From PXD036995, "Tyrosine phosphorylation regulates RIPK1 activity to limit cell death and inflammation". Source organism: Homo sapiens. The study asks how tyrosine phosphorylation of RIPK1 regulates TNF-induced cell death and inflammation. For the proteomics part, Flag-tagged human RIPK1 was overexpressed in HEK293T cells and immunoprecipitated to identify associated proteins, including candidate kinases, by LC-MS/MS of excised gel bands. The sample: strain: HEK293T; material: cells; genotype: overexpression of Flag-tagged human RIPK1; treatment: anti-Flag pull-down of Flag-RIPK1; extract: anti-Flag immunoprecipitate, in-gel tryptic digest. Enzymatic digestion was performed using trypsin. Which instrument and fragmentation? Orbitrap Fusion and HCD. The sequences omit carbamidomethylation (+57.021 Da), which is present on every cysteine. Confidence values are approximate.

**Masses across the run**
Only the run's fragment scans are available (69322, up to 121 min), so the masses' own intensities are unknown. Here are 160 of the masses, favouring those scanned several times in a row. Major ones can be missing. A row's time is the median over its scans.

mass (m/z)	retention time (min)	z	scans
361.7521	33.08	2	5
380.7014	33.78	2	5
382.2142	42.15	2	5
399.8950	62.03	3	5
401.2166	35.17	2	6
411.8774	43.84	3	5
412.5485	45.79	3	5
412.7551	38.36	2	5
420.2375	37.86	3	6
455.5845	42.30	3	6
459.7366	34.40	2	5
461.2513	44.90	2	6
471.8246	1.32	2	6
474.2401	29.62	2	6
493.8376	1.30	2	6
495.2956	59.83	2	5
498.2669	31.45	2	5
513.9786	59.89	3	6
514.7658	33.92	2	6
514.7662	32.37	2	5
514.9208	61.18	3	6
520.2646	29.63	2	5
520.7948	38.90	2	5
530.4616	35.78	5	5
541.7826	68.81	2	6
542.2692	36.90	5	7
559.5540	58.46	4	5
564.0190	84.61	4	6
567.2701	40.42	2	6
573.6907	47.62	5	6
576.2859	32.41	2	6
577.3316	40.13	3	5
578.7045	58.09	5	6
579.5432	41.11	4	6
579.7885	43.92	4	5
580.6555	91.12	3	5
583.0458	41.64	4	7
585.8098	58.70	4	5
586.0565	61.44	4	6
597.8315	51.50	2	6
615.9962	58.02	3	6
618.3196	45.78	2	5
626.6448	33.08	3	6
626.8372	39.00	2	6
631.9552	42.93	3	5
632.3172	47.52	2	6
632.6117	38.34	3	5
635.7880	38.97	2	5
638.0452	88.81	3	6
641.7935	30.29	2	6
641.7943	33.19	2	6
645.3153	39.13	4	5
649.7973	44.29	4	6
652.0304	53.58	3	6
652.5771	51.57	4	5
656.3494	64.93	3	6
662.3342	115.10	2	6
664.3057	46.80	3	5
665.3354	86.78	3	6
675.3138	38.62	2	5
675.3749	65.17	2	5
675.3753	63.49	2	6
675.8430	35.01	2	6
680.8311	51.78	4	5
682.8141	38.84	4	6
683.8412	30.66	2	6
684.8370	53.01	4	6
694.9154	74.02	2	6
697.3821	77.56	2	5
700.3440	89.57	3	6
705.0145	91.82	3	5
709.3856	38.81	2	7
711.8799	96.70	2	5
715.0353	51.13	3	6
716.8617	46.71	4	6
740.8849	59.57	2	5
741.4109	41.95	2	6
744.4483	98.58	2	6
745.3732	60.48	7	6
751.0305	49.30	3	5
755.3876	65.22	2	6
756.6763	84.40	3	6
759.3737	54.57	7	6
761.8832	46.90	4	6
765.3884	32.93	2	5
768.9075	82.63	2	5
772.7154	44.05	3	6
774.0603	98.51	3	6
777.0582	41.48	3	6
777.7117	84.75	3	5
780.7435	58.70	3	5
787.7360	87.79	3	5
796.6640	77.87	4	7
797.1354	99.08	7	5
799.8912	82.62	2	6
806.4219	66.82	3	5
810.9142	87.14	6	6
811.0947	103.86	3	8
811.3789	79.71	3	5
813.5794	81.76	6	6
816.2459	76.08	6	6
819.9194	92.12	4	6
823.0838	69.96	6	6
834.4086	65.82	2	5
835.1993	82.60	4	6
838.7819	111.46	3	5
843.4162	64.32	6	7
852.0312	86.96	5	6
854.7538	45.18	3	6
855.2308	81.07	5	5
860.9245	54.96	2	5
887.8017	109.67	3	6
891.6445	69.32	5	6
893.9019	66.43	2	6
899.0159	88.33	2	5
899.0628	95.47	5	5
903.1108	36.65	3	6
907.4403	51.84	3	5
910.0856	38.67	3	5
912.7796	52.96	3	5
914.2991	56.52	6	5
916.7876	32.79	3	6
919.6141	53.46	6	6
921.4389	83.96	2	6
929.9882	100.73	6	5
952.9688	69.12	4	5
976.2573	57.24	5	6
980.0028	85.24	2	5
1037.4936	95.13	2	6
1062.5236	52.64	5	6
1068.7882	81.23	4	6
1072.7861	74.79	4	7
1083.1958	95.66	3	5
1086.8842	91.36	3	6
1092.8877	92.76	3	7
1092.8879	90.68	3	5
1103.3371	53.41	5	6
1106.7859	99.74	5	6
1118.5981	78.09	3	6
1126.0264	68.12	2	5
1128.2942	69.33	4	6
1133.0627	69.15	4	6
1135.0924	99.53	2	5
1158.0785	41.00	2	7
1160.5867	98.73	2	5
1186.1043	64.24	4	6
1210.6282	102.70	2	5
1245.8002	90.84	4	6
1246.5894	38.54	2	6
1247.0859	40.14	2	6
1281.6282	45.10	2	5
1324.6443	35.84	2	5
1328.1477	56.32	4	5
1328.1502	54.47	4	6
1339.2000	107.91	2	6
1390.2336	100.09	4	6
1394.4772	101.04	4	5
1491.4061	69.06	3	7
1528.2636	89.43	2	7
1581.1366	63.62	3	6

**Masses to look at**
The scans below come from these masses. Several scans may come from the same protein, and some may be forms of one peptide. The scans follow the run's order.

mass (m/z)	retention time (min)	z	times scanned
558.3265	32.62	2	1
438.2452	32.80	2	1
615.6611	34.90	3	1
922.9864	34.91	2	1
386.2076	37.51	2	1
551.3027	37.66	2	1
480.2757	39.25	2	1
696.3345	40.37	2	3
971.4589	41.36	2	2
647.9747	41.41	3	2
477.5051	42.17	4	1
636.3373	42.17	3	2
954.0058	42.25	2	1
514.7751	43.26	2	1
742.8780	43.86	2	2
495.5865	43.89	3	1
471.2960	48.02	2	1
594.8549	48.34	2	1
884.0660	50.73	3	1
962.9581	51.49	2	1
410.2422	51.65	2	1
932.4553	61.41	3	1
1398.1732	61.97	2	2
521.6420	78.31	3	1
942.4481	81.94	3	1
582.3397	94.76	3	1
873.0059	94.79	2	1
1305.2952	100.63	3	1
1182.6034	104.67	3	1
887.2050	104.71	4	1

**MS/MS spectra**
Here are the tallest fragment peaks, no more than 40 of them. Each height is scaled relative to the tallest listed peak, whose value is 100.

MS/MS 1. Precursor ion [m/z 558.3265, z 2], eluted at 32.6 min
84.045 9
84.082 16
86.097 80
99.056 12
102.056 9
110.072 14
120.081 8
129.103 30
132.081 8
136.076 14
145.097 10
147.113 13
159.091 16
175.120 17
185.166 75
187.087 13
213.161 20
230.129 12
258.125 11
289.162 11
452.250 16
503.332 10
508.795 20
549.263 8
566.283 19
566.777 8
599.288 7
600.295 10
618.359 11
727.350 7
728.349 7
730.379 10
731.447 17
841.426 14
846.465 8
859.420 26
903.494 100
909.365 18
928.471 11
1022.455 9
Peak annotations: 84.082 -> imm K-NH3 | 86.097 -> imm L/I | 175.120 -> y1 | 185.166 -> a2 | 213.161 -> b2 | 452.250 -> y8^2 | 503.332 -> y4 | 508.795 -> y9^2 | 618.359 -> y5 | 731.447 -> y6 | 846.465 -> y7 | 903.494 -> y8
Peptide matches:
1) VIGDLDTVKR, very high, 99%

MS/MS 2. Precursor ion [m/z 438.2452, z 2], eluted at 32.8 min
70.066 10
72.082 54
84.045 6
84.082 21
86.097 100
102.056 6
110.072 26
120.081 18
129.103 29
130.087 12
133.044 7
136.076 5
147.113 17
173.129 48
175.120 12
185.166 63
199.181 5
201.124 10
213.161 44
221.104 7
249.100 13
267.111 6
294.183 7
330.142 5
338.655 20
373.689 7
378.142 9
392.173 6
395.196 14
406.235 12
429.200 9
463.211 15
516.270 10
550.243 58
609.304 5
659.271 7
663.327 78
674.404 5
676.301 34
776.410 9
Peak annotations: 72.082 -> imm V | 86.097 -> imm L/I | 133.044 -> imm C(cam) | 173.129 -> internal-LS-CO | 175.120 -> y1 | 185.166 -> a2 | 201.124 -> internal-LS | 213.161 -> b2 | 267.111 -> y5-NH3^2 | 392.173 -> y3 | 463.211 -> y4 | 550.243 -> y5 | 663.327 -> y6 | 776.410 -> y7
Peptide matches:
1) VLLSAGCR, very high, 99%

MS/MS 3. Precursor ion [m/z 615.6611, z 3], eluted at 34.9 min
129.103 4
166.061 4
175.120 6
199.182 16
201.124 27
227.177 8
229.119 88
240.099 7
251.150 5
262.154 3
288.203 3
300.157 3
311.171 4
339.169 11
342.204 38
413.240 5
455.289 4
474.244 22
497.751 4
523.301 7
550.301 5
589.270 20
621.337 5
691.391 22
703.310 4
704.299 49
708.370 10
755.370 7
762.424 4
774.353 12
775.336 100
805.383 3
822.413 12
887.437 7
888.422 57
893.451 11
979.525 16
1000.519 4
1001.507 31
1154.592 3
Peak annotations: 175.120 -> y1 | 262.154 -> y5^2 | 497.751 -> b10-H2O^2 | 523.301 -> y5 | 691.391 -> y7 | 755.370 -> b7 | 762.424 -> y8 | 1154.592 -> b12
Peptide matches:
1) LRPDGSEVASAAPAPGPPR, high, 90%
Further peaks fit a co-eluting peptide: VEIIANDQGNR (2+, m/z 614.82): 229.119 -> b2 | 342.204 -> b3 | 455.289 -> b4 | 474.244 -> y4 | 589.270 -> y5 | 703.310 -> y6 | 774.353 -> y7 | 887.437 -> y8 | 1000.519 -> y9

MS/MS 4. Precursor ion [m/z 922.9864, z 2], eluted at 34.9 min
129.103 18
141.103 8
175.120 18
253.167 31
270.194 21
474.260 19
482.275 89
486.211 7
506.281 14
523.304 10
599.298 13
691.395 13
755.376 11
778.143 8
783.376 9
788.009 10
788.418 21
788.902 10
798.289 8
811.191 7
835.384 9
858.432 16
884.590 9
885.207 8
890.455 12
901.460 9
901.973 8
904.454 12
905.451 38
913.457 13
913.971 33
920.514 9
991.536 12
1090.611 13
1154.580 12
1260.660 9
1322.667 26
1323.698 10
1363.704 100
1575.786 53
The same neutral mass as scan 3, in a different charge state and at about the same time. The peaks in common include scan 3's b7, b12, y1, y5 and y7.
Peak annotations: 175.120 -> y1 | 253.167 -> b2-NH3 | 270.194 -> b2 | 482.275 -> b4 | 506.281 -> y5-NH3 | 523.304 -> y5 | 691.395 -> y7 | 755.376 -> b7 | 913.971 -> precursor-H2O^2 | 920.514 -> y10 | 991.536 -> y11 | 1090.611 -> y12 | 1154.580 -> b12 | 1322.667 -> b14 | 1363.704 -> y15 | 1575.786 -> y17
Peptide matches:
1) LRPDGSEVASAAPAPGPPR, high, 90%

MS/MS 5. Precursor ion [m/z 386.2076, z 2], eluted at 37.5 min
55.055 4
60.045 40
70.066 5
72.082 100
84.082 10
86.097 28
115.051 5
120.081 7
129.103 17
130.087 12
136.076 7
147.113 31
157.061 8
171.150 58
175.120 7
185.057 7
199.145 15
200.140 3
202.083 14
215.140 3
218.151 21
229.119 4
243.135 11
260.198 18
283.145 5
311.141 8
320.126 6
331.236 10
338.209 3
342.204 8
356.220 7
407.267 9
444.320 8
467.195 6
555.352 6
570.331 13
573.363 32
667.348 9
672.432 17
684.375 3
Peak annotations: 60.045 -> a1 | 70.066 -> imm P | 86.097 -> imm L/I | 175.120 -> y1 | 202.083 -> b3 | 570.331 -> y5 | 667.348 -> y7-NH3 | 684.375 -> y7
Peptide matches:
1) SGGLGQPR, moderate, 80%

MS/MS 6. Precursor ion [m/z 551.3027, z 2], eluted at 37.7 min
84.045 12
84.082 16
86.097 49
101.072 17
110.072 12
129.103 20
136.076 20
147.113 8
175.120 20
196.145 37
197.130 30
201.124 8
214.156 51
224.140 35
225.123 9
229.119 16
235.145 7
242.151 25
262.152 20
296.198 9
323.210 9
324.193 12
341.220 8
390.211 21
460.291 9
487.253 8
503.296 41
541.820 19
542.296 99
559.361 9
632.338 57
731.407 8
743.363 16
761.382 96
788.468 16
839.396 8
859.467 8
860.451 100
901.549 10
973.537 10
Peak annotations: 84.045 -> imm E-H2O | 86.097 -> imm L/I | 101.072 -> a1 | 175.120 -> y1 | 201.124 -> internal-VE-CO | 214.156 -> a2 | 224.140 -> b2-H2O | 225.123 -> b2-NH3 | 229.119 -> internal-VE | 242.151 -> b2 | 262.152 -> y2 | 323.210 -> b3-H2O | 324.193 -> b3-NH3 | 341.220 -> b3 | 390.211 -> y3 | 503.296 -> y4 | 542.296 -> precursor-H2O^2 | 632.338 -> y5 | 761.382 -> y6 | 860.451 -> y7 | 973.537 -> y8
Peptide matches:
1) QLVEELQSR, very high, 99%

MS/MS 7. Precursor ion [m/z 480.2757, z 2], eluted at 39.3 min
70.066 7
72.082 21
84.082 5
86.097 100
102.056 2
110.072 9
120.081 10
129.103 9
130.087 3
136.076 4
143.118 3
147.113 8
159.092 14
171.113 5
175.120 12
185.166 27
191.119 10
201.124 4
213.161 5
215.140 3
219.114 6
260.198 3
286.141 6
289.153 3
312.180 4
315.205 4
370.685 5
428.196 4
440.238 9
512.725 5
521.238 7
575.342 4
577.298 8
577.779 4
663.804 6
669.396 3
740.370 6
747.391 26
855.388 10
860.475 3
Against scan 1, the neutral mass is about 156.10 Da lighter. The peaks in common include that scan's b2. Shifted by that mass: scan 1's y6 to 575.342 (y5 here), y8 to 747.391 (y7 here).
Peak annotations: 72.082 -> imm V | 84.082 -> imm K-NH3 | 86.097 -> imm L/I | 129.103 -> y1-H2O | 130.087 -> y1-NH3 | 143.118 -> internal-IG-CO | 147.113 -> y1 | 171.113 -> internal-IG | 185.166 -> a2 | 201.124 -> internal-TV | 213.161 -> b2 | 286.141 -> internal-IGD | 575.342 -> y5 | 747.391 -> y7 | 860.475 -> y8
Peptide matches:
1) VIGDLDTVK, very high, 99%

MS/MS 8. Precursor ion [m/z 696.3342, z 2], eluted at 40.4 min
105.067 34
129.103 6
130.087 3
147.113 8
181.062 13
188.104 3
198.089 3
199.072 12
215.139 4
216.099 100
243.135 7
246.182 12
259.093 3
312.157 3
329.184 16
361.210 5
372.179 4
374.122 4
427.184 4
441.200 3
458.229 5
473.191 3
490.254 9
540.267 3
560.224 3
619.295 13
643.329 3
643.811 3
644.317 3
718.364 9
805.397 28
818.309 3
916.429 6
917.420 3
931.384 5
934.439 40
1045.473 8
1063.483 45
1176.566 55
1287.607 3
Peak annotations: 129.103 -> y1-H2O | 130.087 -> y1-NH3 | 147.113 -> y1 | 188.104 -> a2 | 198.089 -> b2-H2O | 199.072 -> b2-NH3 | 215.139 -> internal-LE-CO | 216.099 -> b2 | 243.135 -> internal-LE | 259.093 -> internal-EE | 312.157 -> b3-NH3 | 329.184 -> b3 | 372.179 -> internal-LEE | 441.200 -> b4-NH3 | 458.229 -> b4 | 805.397 -> y7 | 916.429 -> y8-H2O | 917.420 -> y8-NH3 | 934.439 -> y8 | 1045.473 -> b9 | 1063.483 -> y9 | 1176.566 -> y10
Peptide matches:
1) TNLEEEELSAEK, moderate, 70%

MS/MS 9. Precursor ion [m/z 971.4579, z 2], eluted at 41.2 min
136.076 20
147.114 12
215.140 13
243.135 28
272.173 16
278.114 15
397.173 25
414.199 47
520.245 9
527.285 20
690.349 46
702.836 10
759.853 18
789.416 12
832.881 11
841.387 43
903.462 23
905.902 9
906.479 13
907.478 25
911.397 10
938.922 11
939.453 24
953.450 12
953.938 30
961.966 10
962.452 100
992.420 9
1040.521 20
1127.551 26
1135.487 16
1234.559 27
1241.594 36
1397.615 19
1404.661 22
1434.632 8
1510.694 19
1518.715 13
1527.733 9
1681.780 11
Peak annotations: 841.387 -> y16-H2O^2 | 905.902 -> y17-NH3^2 | 962.452 -> precursor-NH3^2 | 1434.632 -> y13
Peptide matches:
1) LQAGHGEWTDDM[Oxidation]APALGR with an M+1 precursor, low, 40%
2) LQ[Deamidated]AGHGEWTDDM[Oxidation]APALGR, very low, 10%
The extra dalton could be deamidation or an isotope peak.

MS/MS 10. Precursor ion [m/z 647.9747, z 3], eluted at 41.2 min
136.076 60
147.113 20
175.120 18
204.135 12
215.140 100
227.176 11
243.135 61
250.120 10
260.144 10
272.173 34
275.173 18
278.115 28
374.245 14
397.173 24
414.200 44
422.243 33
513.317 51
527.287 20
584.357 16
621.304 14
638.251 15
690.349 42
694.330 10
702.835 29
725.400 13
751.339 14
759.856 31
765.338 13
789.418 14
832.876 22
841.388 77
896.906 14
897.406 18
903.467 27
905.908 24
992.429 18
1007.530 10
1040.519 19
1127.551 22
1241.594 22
Peak annotations: 175.120 -> y1 | 513.317 -> y5 | 584.357 -> y6 | 841.388 -> y16-H2O^2 | 905.908 -> y17-NH3^2
Peptide matches:
1) LQAGHGEWTDDM[Oxidation]APALGR with an M+1 precursor, very low, 35%
2) LQ[Deamidated]AGHGEWTDDM[Oxidation]APALGR, very low, 15%
The extra dalton could be deamidation or an isotope peak.

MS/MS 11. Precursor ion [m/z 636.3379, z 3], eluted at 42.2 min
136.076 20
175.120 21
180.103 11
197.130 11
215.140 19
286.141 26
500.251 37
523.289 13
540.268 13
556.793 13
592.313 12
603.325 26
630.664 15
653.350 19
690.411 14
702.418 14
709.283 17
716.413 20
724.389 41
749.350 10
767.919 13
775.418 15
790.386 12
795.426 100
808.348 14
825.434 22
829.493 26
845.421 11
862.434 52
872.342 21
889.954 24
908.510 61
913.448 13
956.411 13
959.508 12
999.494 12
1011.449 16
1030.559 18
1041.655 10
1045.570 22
Peak annotations: 175.120 -> y1 | 500.251 -> b9^2 | 523.289 -> y9^2 | 540.268 -> y4 | 556.793 -> b10^2 | 592.313 -> b11^2 | 630.664 -> precursor-NH3^3 | 653.350 -> y5 | 724.389 -> y6 | 749.350 -> b7 | 767.919 -> y14^2 | 795.426 -> y7 | 825.434 -> y15^2 | 862.434 -> b8 | 889.954 -> y16^2 | 908.510 -> y8 | 999.494 -> b9 | 1045.570 -> y9
Peptide matches:
1) KEDGFTALHLAALNNHR, very high, 99%

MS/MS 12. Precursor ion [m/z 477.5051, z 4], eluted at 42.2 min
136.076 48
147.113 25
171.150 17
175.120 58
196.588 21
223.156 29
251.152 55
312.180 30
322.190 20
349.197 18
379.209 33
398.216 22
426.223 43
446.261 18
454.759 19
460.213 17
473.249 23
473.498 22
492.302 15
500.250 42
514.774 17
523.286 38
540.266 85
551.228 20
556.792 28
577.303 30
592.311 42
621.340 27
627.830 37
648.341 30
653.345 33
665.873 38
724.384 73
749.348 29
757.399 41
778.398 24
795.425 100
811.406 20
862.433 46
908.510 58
The same neutral mass as scan 11, at another charge and at about the same time. Recurring here: scan 11's b11^2, y1, y4, y5, y6, y7, y8 and y9^2.
Peak annotations: 175.120 -> y1 | 312.180 -> y2 | 322.190 -> internal-ALH | 349.197 -> y9^3 | 398.216 -> y7^2 | 426.223 -> y3 | 454.759 -> y8^2 | 473.249 -> precursor-NH3^4 | 473.498 -> precursor-NH3^4+i | 500.250 -> b9^2 | 514.774 -> y9-NH3^2 | 523.286 -> y9^2 | 540.266 -> y4 | 556.792 -> b10^2 | 592.311 -> b11^2 | 627.830 -> b12^2 | 653.345 -> y5 | 665.873 -> y12^2 | 724.384 -> y6 | 749.348 -> b7 | 778.398 -> y7-NH3 | 795.425 -> y7 | 862.433 -> b8 | 908.510 -> y8
Peptide matches:
1) KEDGFTALHLAALNNHR, very high, 99%
Further peaks fit a co-eluting peptide: IHQIEYAMEAVK (3+, m/z 477.92): 147.113 -> y1 | 251.152 -> b2 | 379.209 -> b3 | 446.261 -> y4 | 577.303 -> y5 | 621.340 -> b5 | 648.341 -> y6 | 811.406 -> y7

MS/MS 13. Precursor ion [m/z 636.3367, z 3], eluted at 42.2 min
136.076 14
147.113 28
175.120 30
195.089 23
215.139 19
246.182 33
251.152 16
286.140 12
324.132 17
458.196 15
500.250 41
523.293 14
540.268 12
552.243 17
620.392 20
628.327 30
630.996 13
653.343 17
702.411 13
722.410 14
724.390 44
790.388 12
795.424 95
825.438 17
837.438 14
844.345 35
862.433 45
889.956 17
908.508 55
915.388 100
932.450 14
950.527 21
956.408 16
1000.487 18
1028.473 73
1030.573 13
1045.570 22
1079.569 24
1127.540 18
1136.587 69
Same neutral mass as scan 12, at another charge and at about the same time. The peaks in common include scan 12's b9^2, y1, y4, y5, y6, y7, y8 and y9^2.
Peak annotations: 175.120 -> y1 | 500.250 -> b9^2 | 523.293 -> y9^2 | 540.268 -> y4 | 653.343 -> y5 | 724.390 -> y6 | 795.424 -> y7 | 825.438 -> y15^2 | 862.433 -> b8 | 889.956 -> y16^2 | 908.508 -> y8 | 1045.570 -> y9
Peptide matches:
1) KEDGFTALHLAALNNHR, very high, 99%
Further peaks fit a co-eluting peptide: HGEIDYEAIVK (2+, m/z 637.33): 147.113 -> y1 | 195.089 -> b2 | 246.182 -> y2 | 324.132 -> b3 | 552.243 -> b5 | 722.410 -> y6 | 837.438 -> y7 | 844.345 -> b7 | 915.388 -> b8 | 950.527 -> y8 | 1028.473 -> b9 | 1079.569 -> y9 | 1127.540 -> b10 | 1136.587 -> y10

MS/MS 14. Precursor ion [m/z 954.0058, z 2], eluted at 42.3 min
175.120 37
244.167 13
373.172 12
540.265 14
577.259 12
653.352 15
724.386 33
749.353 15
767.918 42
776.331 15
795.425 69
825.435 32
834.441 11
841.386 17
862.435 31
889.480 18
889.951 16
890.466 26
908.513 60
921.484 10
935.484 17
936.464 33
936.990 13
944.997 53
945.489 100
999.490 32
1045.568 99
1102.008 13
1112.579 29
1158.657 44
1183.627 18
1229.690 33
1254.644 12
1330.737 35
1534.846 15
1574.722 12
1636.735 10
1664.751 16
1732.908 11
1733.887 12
The same neutral mass as scan 11, in a different charge state and at about the same time. Shared peaks include that scan's y5, y6, y7, y8, y9, y14^2, y15^2 and y16^2.
Peak annotations: 175.120 -> y1 | 373.172 -> b3 | 540.265 -> y4 | 577.259 -> b5 | 653.352 -> y5 | 724.386 -> y6 | 749.353 -> b7 | 767.918 -> y14^2 | 795.425 -> y7 | 825.435 -> y15^2 | 834.441 -> a8 | 862.435 -> b8 | 889.951 -> y16^2 | 908.513 -> y8 | 944.997 -> precursor-H2O^2 | 945.489 -> precursor-NH3^2 | 999.490 -> b9 | 1045.568 -> y9 | 1112.579 -> b10 | 1158.657 -> y10 | 1183.627 -> b11 | 1229.690 -> y11 | 1254.644 -> b12 | 1330.737 -> y12 | 1534.846 -> y14 | 1732.908 -> b16
Peptide matches:
1) KEDGFTALHLAALNNHR, very high, 99%

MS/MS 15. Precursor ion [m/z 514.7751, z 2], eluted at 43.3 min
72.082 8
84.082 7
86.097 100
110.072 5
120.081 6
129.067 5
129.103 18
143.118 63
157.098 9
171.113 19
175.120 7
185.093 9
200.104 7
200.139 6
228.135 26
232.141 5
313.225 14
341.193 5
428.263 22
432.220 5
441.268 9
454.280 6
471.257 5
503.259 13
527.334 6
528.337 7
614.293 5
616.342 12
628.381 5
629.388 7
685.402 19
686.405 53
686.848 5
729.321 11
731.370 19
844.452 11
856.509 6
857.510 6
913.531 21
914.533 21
Peak annotations: 86.097 -> imm L/I | 157.098 -> a2 | 175.120 -> y1 | 185.093 -> b2 | 232.141 -> y2 | 432.220 -> y4 | 471.257 -> y9^2 | 503.259 -> y5 | 616.342 -> y6 | 731.370 -> y7 | 844.452 -> y8
Peptide matches:
1) SPLDLAAEGR, very high, 99%

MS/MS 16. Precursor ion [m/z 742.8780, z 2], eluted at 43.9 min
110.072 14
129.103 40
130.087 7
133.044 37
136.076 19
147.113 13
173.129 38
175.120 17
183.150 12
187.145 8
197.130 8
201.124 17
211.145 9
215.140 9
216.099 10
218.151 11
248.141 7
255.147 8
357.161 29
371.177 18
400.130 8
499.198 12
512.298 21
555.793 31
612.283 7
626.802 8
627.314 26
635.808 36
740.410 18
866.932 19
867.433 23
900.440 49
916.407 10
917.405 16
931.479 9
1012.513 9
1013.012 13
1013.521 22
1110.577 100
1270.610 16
Peak annotations: 110.072 -> imm H | 133.044 -> imm C(cam) | 175.120 -> y1 | 183.150 -> internal-PI-CO | 187.145 -> a2 | 197.130 -> b2-H2O | 211.145 -> internal-PI | 215.140 -> b2 | 357.161 -> b3-H2O | 371.177 -> internal-CPI | 512.298 -> y4 | 555.793 -> y9^2 | 626.802 -> y10-H2O^2 | 635.808 -> y10^2 | 740.410 -> y6 | 900.440 -> y7 | 1013.521 -> y8 | 1110.577 -> y9 | 1270.610 -> y10
Peptide matches:
1) ITCPICIDSHIR, very high, 99%

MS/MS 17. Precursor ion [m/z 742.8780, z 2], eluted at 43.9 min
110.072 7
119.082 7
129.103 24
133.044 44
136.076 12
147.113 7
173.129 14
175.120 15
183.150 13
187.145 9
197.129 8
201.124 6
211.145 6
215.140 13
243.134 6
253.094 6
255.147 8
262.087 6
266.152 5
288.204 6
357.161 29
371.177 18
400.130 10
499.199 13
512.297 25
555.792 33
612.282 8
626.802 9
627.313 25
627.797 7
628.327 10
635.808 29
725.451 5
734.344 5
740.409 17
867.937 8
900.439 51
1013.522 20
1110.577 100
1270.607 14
Same precursor as scan 16 and at about the same time. Shared peaks include scan 16's y4, y6, y7, y8, y9, y9^2, y10 and y10^2.
Peak annotations: 110.072 -> imm H | 133.044 -> imm C(cam) | 175.120 -> y1 | 183.150 -> internal-PI-CO | 187.145 -> a2 | 197.129 -> b2-H2O | 211.145 -> internal-PI | 215.140 -> b2 | 262.087 -> internal-TC | 288.204 -> y2 | 357.161 -> b3-H2O | 371.177 -> internal-CPI | 512.297 -> y4 | 555.792 -> y9^2 | 626.802 -> y10-H2O^2 | 635.808 -> y10^2 | 740.409 -> y6 | 900.439 -> y7 | 1013.522 -> y8 | 1110.577 -> y9 | 1270.607 -> y10
Peptide matches:
1) ITCPICIDSHIR, very high, 99%

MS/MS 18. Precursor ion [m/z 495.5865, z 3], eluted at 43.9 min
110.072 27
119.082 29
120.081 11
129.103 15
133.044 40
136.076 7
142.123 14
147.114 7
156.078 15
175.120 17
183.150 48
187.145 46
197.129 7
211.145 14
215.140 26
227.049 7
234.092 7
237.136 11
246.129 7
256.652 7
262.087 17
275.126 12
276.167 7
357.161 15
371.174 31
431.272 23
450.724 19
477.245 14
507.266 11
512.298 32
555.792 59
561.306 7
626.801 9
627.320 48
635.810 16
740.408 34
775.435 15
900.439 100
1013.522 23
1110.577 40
The same neutral mass as scan 16, in a different charge state and at about the same time. Shared peaks include that scan's y1, y4, y6, y7, y8, y9, y9^2 and y10^2.
Peak annotations: 110.072 -> imm H | 133.044 -> imm C(cam) | 175.120 -> y1 | 183.150 -> internal-PI-CO | 187.145 -> a2 | 197.129 -> b2-H2O | 211.145 -> internal-PI | 215.140 -> b2 | 234.092 -> internal-TC-CO | 256.652 -> y4^2 | 262.087 -> internal-TC | 357.161 -> b3-H2O | 371.174 -> internal-CPI | 450.724 -> y7^2 | 507.266 -> y8^2 | 512.298 -> y4 | 555.792 -> y9^2 | 626.801 -> y10-H2O^2 | 627.320 -> y5 | 635.810 -> y10^2 | 740.408 -> y6 | 900.439 -> y7 | 1013.522 -> y8 | 1110.577 -> y9
Peptide matches:
1) ITCPICIDSHIR, very high, 99%

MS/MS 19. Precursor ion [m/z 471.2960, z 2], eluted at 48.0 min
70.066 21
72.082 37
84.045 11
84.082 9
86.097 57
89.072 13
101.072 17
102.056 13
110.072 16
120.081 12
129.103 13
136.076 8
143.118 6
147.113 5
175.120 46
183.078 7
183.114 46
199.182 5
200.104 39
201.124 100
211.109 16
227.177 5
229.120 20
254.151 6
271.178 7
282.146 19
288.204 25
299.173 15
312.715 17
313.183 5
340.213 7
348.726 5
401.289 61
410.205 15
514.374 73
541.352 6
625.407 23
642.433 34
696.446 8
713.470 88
Peak annotations: 72.082 -> imm V | 84.045 -> imm E-H2O | 86.097 -> imm L/I | 101.072 -> imm Q | 102.056 -> a1 | 175.120 -> y1 | 199.182 -> internal-IL-CO | 200.104 -> internal-AQ | 201.124 -> a2 | 211.109 -> b2-H2O | 227.177 -> internal-IL | 229.120 -> b2 | 271.178 -> y2-NH3 | 282.146 -> b3-H2O | 288.204 -> y2 | 299.173 -> internal-VAQ | 348.726 -> y6-NH3^2 | 401.289 -> y3 | 410.205 -> b4-H2O | 514.374 -> y4 | 625.407 -> y5-NH3 | 642.433 -> y5 | 696.446 -> y6-NH3 | 713.470 -> y6
Peptide matches:
1) EVAQILIR, very high, 99%

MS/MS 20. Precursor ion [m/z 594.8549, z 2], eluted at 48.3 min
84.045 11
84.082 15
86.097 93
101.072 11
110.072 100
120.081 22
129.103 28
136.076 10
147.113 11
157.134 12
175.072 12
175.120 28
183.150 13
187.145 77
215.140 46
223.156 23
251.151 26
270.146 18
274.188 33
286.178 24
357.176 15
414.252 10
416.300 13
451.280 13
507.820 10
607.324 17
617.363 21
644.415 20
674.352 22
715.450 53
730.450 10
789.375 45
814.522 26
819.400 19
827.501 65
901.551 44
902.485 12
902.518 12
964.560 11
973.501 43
Peak annotations: 84.082 -> imm K-NH3 | 86.097 -> imm L/I | 175.072 -> b2 | 175.120 -> y1 | 270.146 -> b3-H2O | 357.176 -> b4-H2O | 416.300 -> y3 | 451.280 -> y8^2 | 507.820 -> y9^2 | 644.415 -> y5 | 715.450 -> y6 | 814.522 -> y7 | 901.551 -> y8
Peptide matches:
1) SSLSVALDKLR, very high, 99%
Further peaks fit a co-eluting peptide: HLEINPDHPIVETLR (3+, m/z 594.99): 251.151 -> b2 | 607.324 -> b5 | 617.363 -> y5 | 730.450 -> y6 | 819.400 -> b7 | 827.501 -> y7 | 964.560 -> y8

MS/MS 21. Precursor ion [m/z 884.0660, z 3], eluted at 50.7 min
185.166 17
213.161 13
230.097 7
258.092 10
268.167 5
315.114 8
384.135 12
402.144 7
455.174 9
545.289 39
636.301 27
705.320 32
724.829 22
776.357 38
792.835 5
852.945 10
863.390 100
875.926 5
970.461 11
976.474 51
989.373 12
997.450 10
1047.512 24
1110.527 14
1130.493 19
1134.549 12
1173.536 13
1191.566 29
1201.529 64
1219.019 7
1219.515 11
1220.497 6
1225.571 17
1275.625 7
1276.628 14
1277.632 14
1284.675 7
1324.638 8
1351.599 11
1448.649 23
Peak annotations: 185.166 -> a2 | 213.161 -> b2 | 230.097 -> internal-PC-CO | 258.092 -> internal-PC | 315.114 -> internal-PCG | 402.144 -> internal-PCGS | 545.289 -> y4 | 705.320 -> y5 | 724.829 -> y13^2 | 776.357 -> y6 | 792.835 -> b15-H2O^2 | 863.390 -> y7 | 970.461 -> b9 | 976.474 -> y8 | 1047.512 -> y9 | 1130.493 -> b10 | 1134.549 -> y10 | 1173.536 -> a11 | 1191.566 -> y11 | 1201.529 -> b11 | 1219.019 -> y22^2 | 1219.515 -> y22^2+i | 1351.599 -> y12 | 1448.649 -> y13
Peptide matches:
1) LVFQCGHGACAPCGSALSACPICR with an M+1 precursor, very high, 99%

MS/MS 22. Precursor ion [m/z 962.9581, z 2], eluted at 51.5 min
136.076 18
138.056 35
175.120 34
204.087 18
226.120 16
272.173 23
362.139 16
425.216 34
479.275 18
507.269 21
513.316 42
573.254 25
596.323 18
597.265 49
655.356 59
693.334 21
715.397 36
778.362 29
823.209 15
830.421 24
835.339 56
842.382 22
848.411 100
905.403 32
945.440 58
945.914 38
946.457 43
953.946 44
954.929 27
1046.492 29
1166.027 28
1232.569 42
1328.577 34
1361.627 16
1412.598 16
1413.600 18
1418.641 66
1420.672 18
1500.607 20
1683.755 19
Peak annotations: 175.120 -> y1 | 479.275 -> a5 | 507.269 -> b5 | 513.316 -> y5 | 693.334 -> b7 | 715.397 -> y7 | 778.362 -> y14^2 | 830.421 -> y8 | 842.382 -> y16^2 | 945.440 -> y9 | 953.946 -> precursor-H2O^2 | 1046.492 -> y10 | 1232.569 -> y11 | 1361.627 -> y12 | 1412.598 -> b13 | 1413.600 -> b13+i | 1418.641 -> y13 | 1683.755 -> y16
Peptide matches:
1) LQAGHGEWTDDMAPALGR, very high, 99%

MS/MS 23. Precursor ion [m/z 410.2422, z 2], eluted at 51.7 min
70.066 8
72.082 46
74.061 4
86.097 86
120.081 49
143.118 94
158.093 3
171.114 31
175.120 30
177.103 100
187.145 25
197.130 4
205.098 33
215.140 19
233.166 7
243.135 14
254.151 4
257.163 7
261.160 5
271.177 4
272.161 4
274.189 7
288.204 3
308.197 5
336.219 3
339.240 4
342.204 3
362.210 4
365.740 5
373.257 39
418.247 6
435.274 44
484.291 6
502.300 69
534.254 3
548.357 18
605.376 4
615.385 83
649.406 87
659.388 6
Peak annotations: 72.082 -> imm V | 86.097 -> imm L/I | 120.081 -> imm F | 158.093 -> y1-NH3 | 175.120 -> y1 | 177.103 -> a2 | 205.098 -> b2 | 215.140 -> internal-LE-CO | 233.166 -> internal-FL-CO | 243.135 -> internal-LE | 257.163 -> y2-NH3 | 261.160 -> internal-FL | 274.189 -> y2 | 308.197 -> y5^2 | 342.204 -> internal-LEV | 373.257 -> y3 | 484.291 -> y4-H2O | 502.300 -> y4 | 615.385 -> y5
Peptide matches:
1) GFLEVVR, very high, 99%
Further peaks fit a co-eluting peptide: AVTIFIR (2+, m/z 410.26): 171.114 -> b2 | 272.161 -> b3 | 288.204 -> y2 | 435.274 -> y3 | 548.357 -> y4 | 649.406 -> y5

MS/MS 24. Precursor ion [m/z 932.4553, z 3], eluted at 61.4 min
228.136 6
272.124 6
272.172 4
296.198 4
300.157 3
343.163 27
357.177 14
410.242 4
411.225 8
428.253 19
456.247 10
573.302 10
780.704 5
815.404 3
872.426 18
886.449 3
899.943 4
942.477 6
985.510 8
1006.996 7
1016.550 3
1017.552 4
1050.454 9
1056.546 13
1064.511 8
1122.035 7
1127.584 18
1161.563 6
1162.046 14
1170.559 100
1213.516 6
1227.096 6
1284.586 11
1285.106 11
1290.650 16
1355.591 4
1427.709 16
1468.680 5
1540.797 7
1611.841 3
Peak annotations: 228.136 -> b3 | 272.124 -> internal-GVD | 343.163 -> b4 | 428.253 -> a5 | 456.247 -> b5 | 573.302 -> y5 | 815.404 -> y7 | 872.426 -> y8 | 942.477 -> y18^2 | 985.510 -> y9 | 1006.996 -> y19^2 | 1056.546 -> y10 | 1064.511 -> y20^2 | 1122.035 -> y21^2 | 1127.584 -> y11 | 1162.046 -> y22-NH3^2 | 1170.559 -> y22^2 | 1227.096 -> y23^2 | 1290.650 -> y12 | 1427.709 -> y13 | 1540.797 -> y14 | 1611.841 -> y15
Peptide matches:
1) AGVDLPDDEGNTALHYAALGNQPEATR, very high, 99%

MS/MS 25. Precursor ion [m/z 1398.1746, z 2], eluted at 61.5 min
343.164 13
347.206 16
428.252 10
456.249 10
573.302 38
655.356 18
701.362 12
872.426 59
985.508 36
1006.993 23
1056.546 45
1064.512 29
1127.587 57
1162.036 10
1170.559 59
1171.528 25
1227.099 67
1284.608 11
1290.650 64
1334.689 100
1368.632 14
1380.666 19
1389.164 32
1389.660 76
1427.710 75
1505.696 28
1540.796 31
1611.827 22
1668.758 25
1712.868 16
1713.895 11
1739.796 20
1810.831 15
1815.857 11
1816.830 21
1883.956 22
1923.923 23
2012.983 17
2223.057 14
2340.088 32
The same neutral mass as scan 24, in a different charge state and at about the same time. Recurring here: that scan's y12, y13, y14, y15, y19^2, y20^2, y22^2 and y23^2.
Peak annotations: 343.164 -> b4 | 347.206 -> y3 | 428.252 -> a5 | 456.249 -> b5 | 573.302 -> y5 | 701.362 -> y6 | 872.426 -> y8 | 985.508 -> y9 | 1006.993 -> y19^2 | 1056.546 -> y10 | 1064.512 -> y20^2 | 1127.587 -> y11 | 1162.036 -> y22-NH3^2 | 1170.559 -> y22^2 | 1227.099 -> y23^2 | 1284.608 -> y24^2 | 1290.650 -> y12 | 1368.632 -> b14 | 1389.164 -> precursor-H2O^2 | 1389.660 -> precursor-NH3^2 | 1427.710 -> y13 | 1505.696 -> b15 | 1540.796 -> y14 | 1611.827 -> y15 | 1668.758 -> b16 | 1712.868 -> y16 | 1739.796 -> b17 | 1810.831 -> b18 | 1883.956 -> y18 | 1923.923 -> b19 | 2012.983 -> y19 | 2223.057 -> b22 | 2340.088 -> y22
Peptide matches:
1) AGVDLPDDEGNTALHYAALGNQPEATR, very high, 99%

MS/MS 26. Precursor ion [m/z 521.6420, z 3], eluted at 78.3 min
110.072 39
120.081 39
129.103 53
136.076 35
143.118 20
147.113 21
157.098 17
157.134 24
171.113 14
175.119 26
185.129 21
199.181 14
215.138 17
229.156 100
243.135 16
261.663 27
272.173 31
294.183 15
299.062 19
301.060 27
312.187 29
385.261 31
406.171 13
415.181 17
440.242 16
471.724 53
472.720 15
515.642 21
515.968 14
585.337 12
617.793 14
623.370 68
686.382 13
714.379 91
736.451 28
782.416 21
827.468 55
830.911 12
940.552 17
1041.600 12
Peak annotations: 110.072 -> imm H | 175.119 -> y1 | 215.138 -> internal-LT | 243.135 -> internal-EL | 261.663 -> y4^2 | 272.173 -> y2 | 312.187 -> y5^2 | 385.261 -> y3 | 515.642 -> precursor-H2O^3 | 515.968 -> precursor-NH3^3 | 585.337 -> b5 | 623.370 -> y5 | 714.379 -> b6 | 736.451 -> y6 | 827.468 -> b7 | 940.552 -> b8 | 1041.600 -> b9
Peptide matches:
1) RLDLSELLTHIPR, very high, 99%

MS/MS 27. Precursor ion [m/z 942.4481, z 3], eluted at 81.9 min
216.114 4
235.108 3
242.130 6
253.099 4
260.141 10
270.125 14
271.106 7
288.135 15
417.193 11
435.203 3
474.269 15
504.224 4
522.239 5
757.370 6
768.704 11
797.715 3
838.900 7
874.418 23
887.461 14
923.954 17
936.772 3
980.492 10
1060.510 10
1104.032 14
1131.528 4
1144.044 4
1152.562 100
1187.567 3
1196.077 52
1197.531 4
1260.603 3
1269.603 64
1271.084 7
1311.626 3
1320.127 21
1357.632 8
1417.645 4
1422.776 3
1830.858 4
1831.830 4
Peak annotations: 235.108 -> internal-FS | 260.141 -> a2 | 270.125 -> b2-H2O | 288.135 -> b2 | 417.193 -> b3-H2O | 435.203 -> b3 | 474.269 -> y4 | 504.224 -> b4-H2O | 522.239 -> b4 | 757.370 -> y13^2 | 797.715 -> y21^3 | 838.900 -> y14^2 | 874.418 -> y15^2 | 887.461 -> y8 | 923.954 -> y16^2 | 936.772 -> precursor-NH3^3 | 980.492 -> y17^2 | 1060.510 -> y18^2 | 1104.032 -> y19^2 | 1131.528 -> y10 | 1144.044 -> y20-NH3^2 | 1152.562 -> y20^2 | 1187.567 -> y21-NH3^2 | 1196.077 -> y21^2 | 1260.603 -> y22-H2O^2 | 1269.603 -> y22^2 | 1311.626 -> y23-NH3^2 | 1320.127 -> y23^2 | 1357.632 -> y12
Peptide matches:
1) WTFSPSCLVAYRPEEDANLDVAER, very high, 99%

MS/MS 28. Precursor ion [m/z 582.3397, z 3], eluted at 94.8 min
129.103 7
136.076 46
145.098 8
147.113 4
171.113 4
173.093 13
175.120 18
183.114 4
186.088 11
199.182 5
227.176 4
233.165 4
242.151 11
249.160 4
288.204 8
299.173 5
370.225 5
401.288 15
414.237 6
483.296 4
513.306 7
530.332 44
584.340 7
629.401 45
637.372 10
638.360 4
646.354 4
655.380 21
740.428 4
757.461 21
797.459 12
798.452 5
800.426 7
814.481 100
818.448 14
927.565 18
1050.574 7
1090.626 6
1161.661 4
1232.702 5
Peak annotations: 136.076 -> imm Y | 145.098 -> a2 | 171.113 -> internal-VA | 173.093 -> b2 | 175.120 -> y1 | 186.088 -> internal-GQ | 199.182 -> internal-LI-CO | 227.176 -> internal-LI | 242.151 -> internal-LQ | 288.204 -> y2 | 299.173 -> internal-QVA | 370.225 -> y6-H2O^2 | 401.288 -> y3 | 414.237 -> b4 | 513.306 -> b5 | 530.332 -> y4 | 584.340 -> b6 | 629.401 -> y5 | 637.372 -> b7-H2O | 638.360 -> b7-NH3 | 655.380 -> b7 | 740.428 -> y6-NH3 | 757.461 -> y6 | 797.459 -> y7-NH3 | 800.426 -> b8-H2O | 814.481 -> y7 | 818.448 -> b8 | 927.565 -> y8 | 1090.626 -> y9 | 1161.661 -> y10 | 1232.702 -> y11
Peptide matches:
1) TALQVAAYLGQVELIR, very high, 99%

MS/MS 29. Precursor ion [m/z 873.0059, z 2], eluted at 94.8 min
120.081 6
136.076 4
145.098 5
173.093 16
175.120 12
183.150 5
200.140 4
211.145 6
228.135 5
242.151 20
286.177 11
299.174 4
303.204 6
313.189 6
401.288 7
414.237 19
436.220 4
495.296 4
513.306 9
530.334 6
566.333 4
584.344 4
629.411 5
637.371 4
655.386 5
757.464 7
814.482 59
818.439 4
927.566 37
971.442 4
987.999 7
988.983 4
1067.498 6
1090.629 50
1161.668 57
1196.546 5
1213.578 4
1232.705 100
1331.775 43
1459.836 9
Same neutral mass as scan 28, at another charge and at about the same time. Shared peaks include scan 28's y3, y4, y6, y7, y8, y9, y10 and y11.
Peak annotations: 136.076 -> imm Y | 145.098 -> a2 | 173.093 -> b2 | 175.120 -> y1 | 200.140 -> internal-QV-CO | 228.135 -> internal-QV | 242.151 -> internal-LQ | 286.177 -> b3 | 299.174 -> internal-QVA | 313.189 -> internal-ALQ | 401.288 -> y3 | 414.237 -> b4 | 495.296 -> b5-H2O | 513.306 -> b5 | 530.334 -> y4 | 566.333 -> b6-H2O | 584.344 -> b6 | 637.371 -> b7-H2O | 655.386 -> b7 | 757.464 -> y6 | 814.482 -> y7 | 818.439 -> b8 | 927.566 -> y8 | 1090.629 -> y9 | 1161.668 -> y10 | 1232.705 -> y11 | 1331.775 -> y12 | 1459.836 -> y13
Peptide matches:
1) TALQVAAYLGQVELIR, very high, 99%

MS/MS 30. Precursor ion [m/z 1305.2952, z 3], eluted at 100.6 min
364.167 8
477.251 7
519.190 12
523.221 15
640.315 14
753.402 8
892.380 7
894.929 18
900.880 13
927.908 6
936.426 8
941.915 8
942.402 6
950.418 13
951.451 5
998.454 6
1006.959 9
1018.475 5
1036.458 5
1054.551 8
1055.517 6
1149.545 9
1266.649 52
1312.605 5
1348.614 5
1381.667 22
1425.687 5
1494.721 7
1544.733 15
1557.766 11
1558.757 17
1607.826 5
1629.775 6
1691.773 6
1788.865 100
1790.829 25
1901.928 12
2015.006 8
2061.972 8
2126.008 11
Peak annotations: 364.167 -> y3 | 477.251 -> y4 | 519.190 -> b4 | 523.221 -> internal-PFYD | 640.315 -> y5 | 753.402 -> y6 | 892.380 -> b16-NH3^2 | 894.929 -> y15^2 | 900.880 -> b16^2 | 941.915 -> b17-NH3^2 | 950.418 -> b17^2 | 998.454 -> b18-NH3^2 | 1006.959 -> b18^2 | 1054.551 -> y9 | 1266.649 -> y11 | 1381.667 -> y12 | 1544.733 -> y13 | 1557.766 -> y27^2 | 1691.773 -> y14 | 1788.865 -> y15 | 1901.928 -> y16 | 2015.006 -> y17 | 2126.008 -> b19
Peptide matches:
1) NM[Oxidation]QEPIALHEM[Oxidation]DTSNGVLLPFYDPDTSIIYLCGK, high, 90%

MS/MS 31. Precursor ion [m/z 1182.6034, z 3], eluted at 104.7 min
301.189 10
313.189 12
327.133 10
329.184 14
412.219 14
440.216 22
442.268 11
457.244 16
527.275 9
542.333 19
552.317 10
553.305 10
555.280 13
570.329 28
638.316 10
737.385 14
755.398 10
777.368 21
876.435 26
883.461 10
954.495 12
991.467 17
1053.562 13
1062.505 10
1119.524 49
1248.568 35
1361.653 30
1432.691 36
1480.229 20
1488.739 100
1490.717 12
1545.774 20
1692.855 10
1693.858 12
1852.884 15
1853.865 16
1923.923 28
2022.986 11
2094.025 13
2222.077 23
Peak annotations: 313.189 -> b3 | 329.184 -> internal-ASGL | 440.216 -> b5-NH3 | 457.244 -> b5 | 527.275 -> y4 | 542.333 -> a6 | 552.317 -> b6-H2O | 553.305 -> b6-NH3 | 555.280 -> internal-PGSAEL | 570.329 -> b6 | 777.368 -> y6 | 876.435 -> y7 | 991.467 -> y8 | 1062.505 -> y9 | 1119.524 -> y10 | 1248.568 -> y11 | 1361.653 -> y12 | 1432.691 -> y13 | 1480.229 -> y29-NH3^2 | 1488.739 -> y29^2 | 1545.774 -> y14 | 1692.855 -> y15 | 1693.858 -> y15+i | 1852.884 -> y16 | 1923.923 -> y17 | 2022.986 -> y18 | 2094.025 -> y19 | 2222.077 -> y21
Peptide matches:
1) LQASGLPGSAELTVGAAVACFLALEGADVSYTNHR, very high, 98%

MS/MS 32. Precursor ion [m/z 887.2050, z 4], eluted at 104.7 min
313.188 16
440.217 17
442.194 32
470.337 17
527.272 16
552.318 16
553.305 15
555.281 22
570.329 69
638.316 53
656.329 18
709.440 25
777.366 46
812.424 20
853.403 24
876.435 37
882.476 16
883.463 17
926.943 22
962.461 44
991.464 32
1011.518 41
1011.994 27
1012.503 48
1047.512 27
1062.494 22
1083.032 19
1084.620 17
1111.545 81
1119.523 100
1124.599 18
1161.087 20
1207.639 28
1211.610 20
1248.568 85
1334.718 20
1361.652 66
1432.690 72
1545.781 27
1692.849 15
Same neutral mass as scan 31, in a different charge state and at about the same time. The peaks in common include that scan's y8, y9, y10, y11, y12, y13, y14 and y15.
Peak annotations: 313.188 -> b3 | 440.217 -> b5-NH3 | 442.194 -> internal-PGSAE | 527.272 -> y4 | 552.318 -> b6-H2O | 553.305 -> b6-NH3 | 555.281 -> internal-PGSAEL | 570.329 -> b6 | 777.366 -> y6 | 876.435 -> y7 | 882.476 -> b10 | 926.943 -> y16^2 | 962.461 -> y17^2 | 991.464 -> y8 | 1011.518 -> b11 | 1011.994 -> y18^2 | 1012.503 -> y18^2+i | 1047.512 -> y19^2 | 1062.494 -> y9 | 1083.032 -> y20^2 | 1111.545 -> y21^2 | 1119.523 -> y10 | 1124.599 -> b12 | 1161.087 -> y22^2 | 1207.639 -> b13-H2O | 1211.610 -> y23^2 | 1248.568 -> y11 | 1361.652 -> y12 | 1432.690 -> y13 | 1545.781 -> y14 | 1692.849 -> y15
Peptide matches:
1) LQASGLPGSAELTVGAAVACFLALEGADVSYTNHR, very high, 99%

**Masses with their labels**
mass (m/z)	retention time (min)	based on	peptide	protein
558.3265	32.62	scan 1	VIGDLDTVKR	MIB2
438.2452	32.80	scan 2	VLLSAGCR	MIB2
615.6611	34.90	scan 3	LRPDGSEVASAAPAPGPPR	MIB2
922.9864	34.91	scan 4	LRPDGSEVASAAPAPGPPR	MIB2
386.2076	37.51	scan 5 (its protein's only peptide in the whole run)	SGGLGQPR (uncertain)	CROCC2, if the peptide is right (rests on one peptide)
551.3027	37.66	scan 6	QLVEELQSR	MIB2
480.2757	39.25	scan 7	VIGDLDTVK	MIB2
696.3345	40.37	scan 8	TNLEEEELSAEK (uncertain)	-
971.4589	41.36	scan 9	LQAGHGEWTDDM[Oxidation]APALGR with an M+1 precursor (only a guess)	MIB2, if the peptide is right
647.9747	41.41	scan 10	LQAGHGEWTDDM[Oxidation]APALGR with an M+1 precursor (only a guess)	MIB2, if the peptide is right
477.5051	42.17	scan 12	KEDGFTALHLAALNNHR	MIB2
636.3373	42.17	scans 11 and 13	KEDGFTALHLAALNNHR	MIB2
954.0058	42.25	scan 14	KEDGFTALHLAALNNHR	MIB2
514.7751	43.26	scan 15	SPLDLAAEGR	MIB2
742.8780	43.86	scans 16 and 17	ITCPICIDSHIR	MIB2
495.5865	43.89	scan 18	ITCPICIDSHIR	MIB2
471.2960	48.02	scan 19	EVAQILIR	MIB2
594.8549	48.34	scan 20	SSLSVALDKLR	MIB2
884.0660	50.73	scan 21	LVFQCGHGACAPCGSALSACPICR with an M+1 precursor	MIB2
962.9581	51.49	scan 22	LQAGHGEWTDDMAPALGR	MIB2
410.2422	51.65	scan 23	GFLEVVR	MIB2
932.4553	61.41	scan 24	AGVDLPDDEGNTALHYAALGNQPEATR	MIB2
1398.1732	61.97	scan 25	AGVDLPDDEGNTALHYAALGNQPEATR	MIB2
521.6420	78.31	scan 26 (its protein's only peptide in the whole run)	RLDLSELLTHIPR	HECA (rests on one peptide)
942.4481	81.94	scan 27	WTFSPSCLVAYRPEEDANLDVAER	MIB2
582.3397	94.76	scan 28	TALQVAAYLGQVELIR	MIB2
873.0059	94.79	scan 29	TALQVAAYLGQVELIR	MIB2
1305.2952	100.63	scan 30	NM[Oxidation]QEPIALHEM[Oxidation]DTSNGVLLPFYDPDTSIIYLCGK	CORO1C
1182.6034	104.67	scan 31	LQASGLPGSAELTVGAAVACFLALEGADVSYTNHR	MIB2
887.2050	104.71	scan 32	LQASGLPGSAELTVGAAVACFLALEGADVSYTNHR	MIB2

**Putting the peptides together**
- Scans 1, 2, 3, 4, 6, 7, 11, 12, 13, 14, 15, 16, 17, 18, 19, 20, 21, 22, 23, 24, 25, 27, 28, 29, 31 and 32: 17 peptides of E3 ubiquitin-protein ligase MIB2 (MIB2, Q96AX9). These scans cover residues 336-363, 385-408, 414-424, 467-482, 489-523, 542-548, 631-655, 735-769, 772-781, 874-901 and 909-944 of its 955 residues. Scans 9 and 10 may belong here too.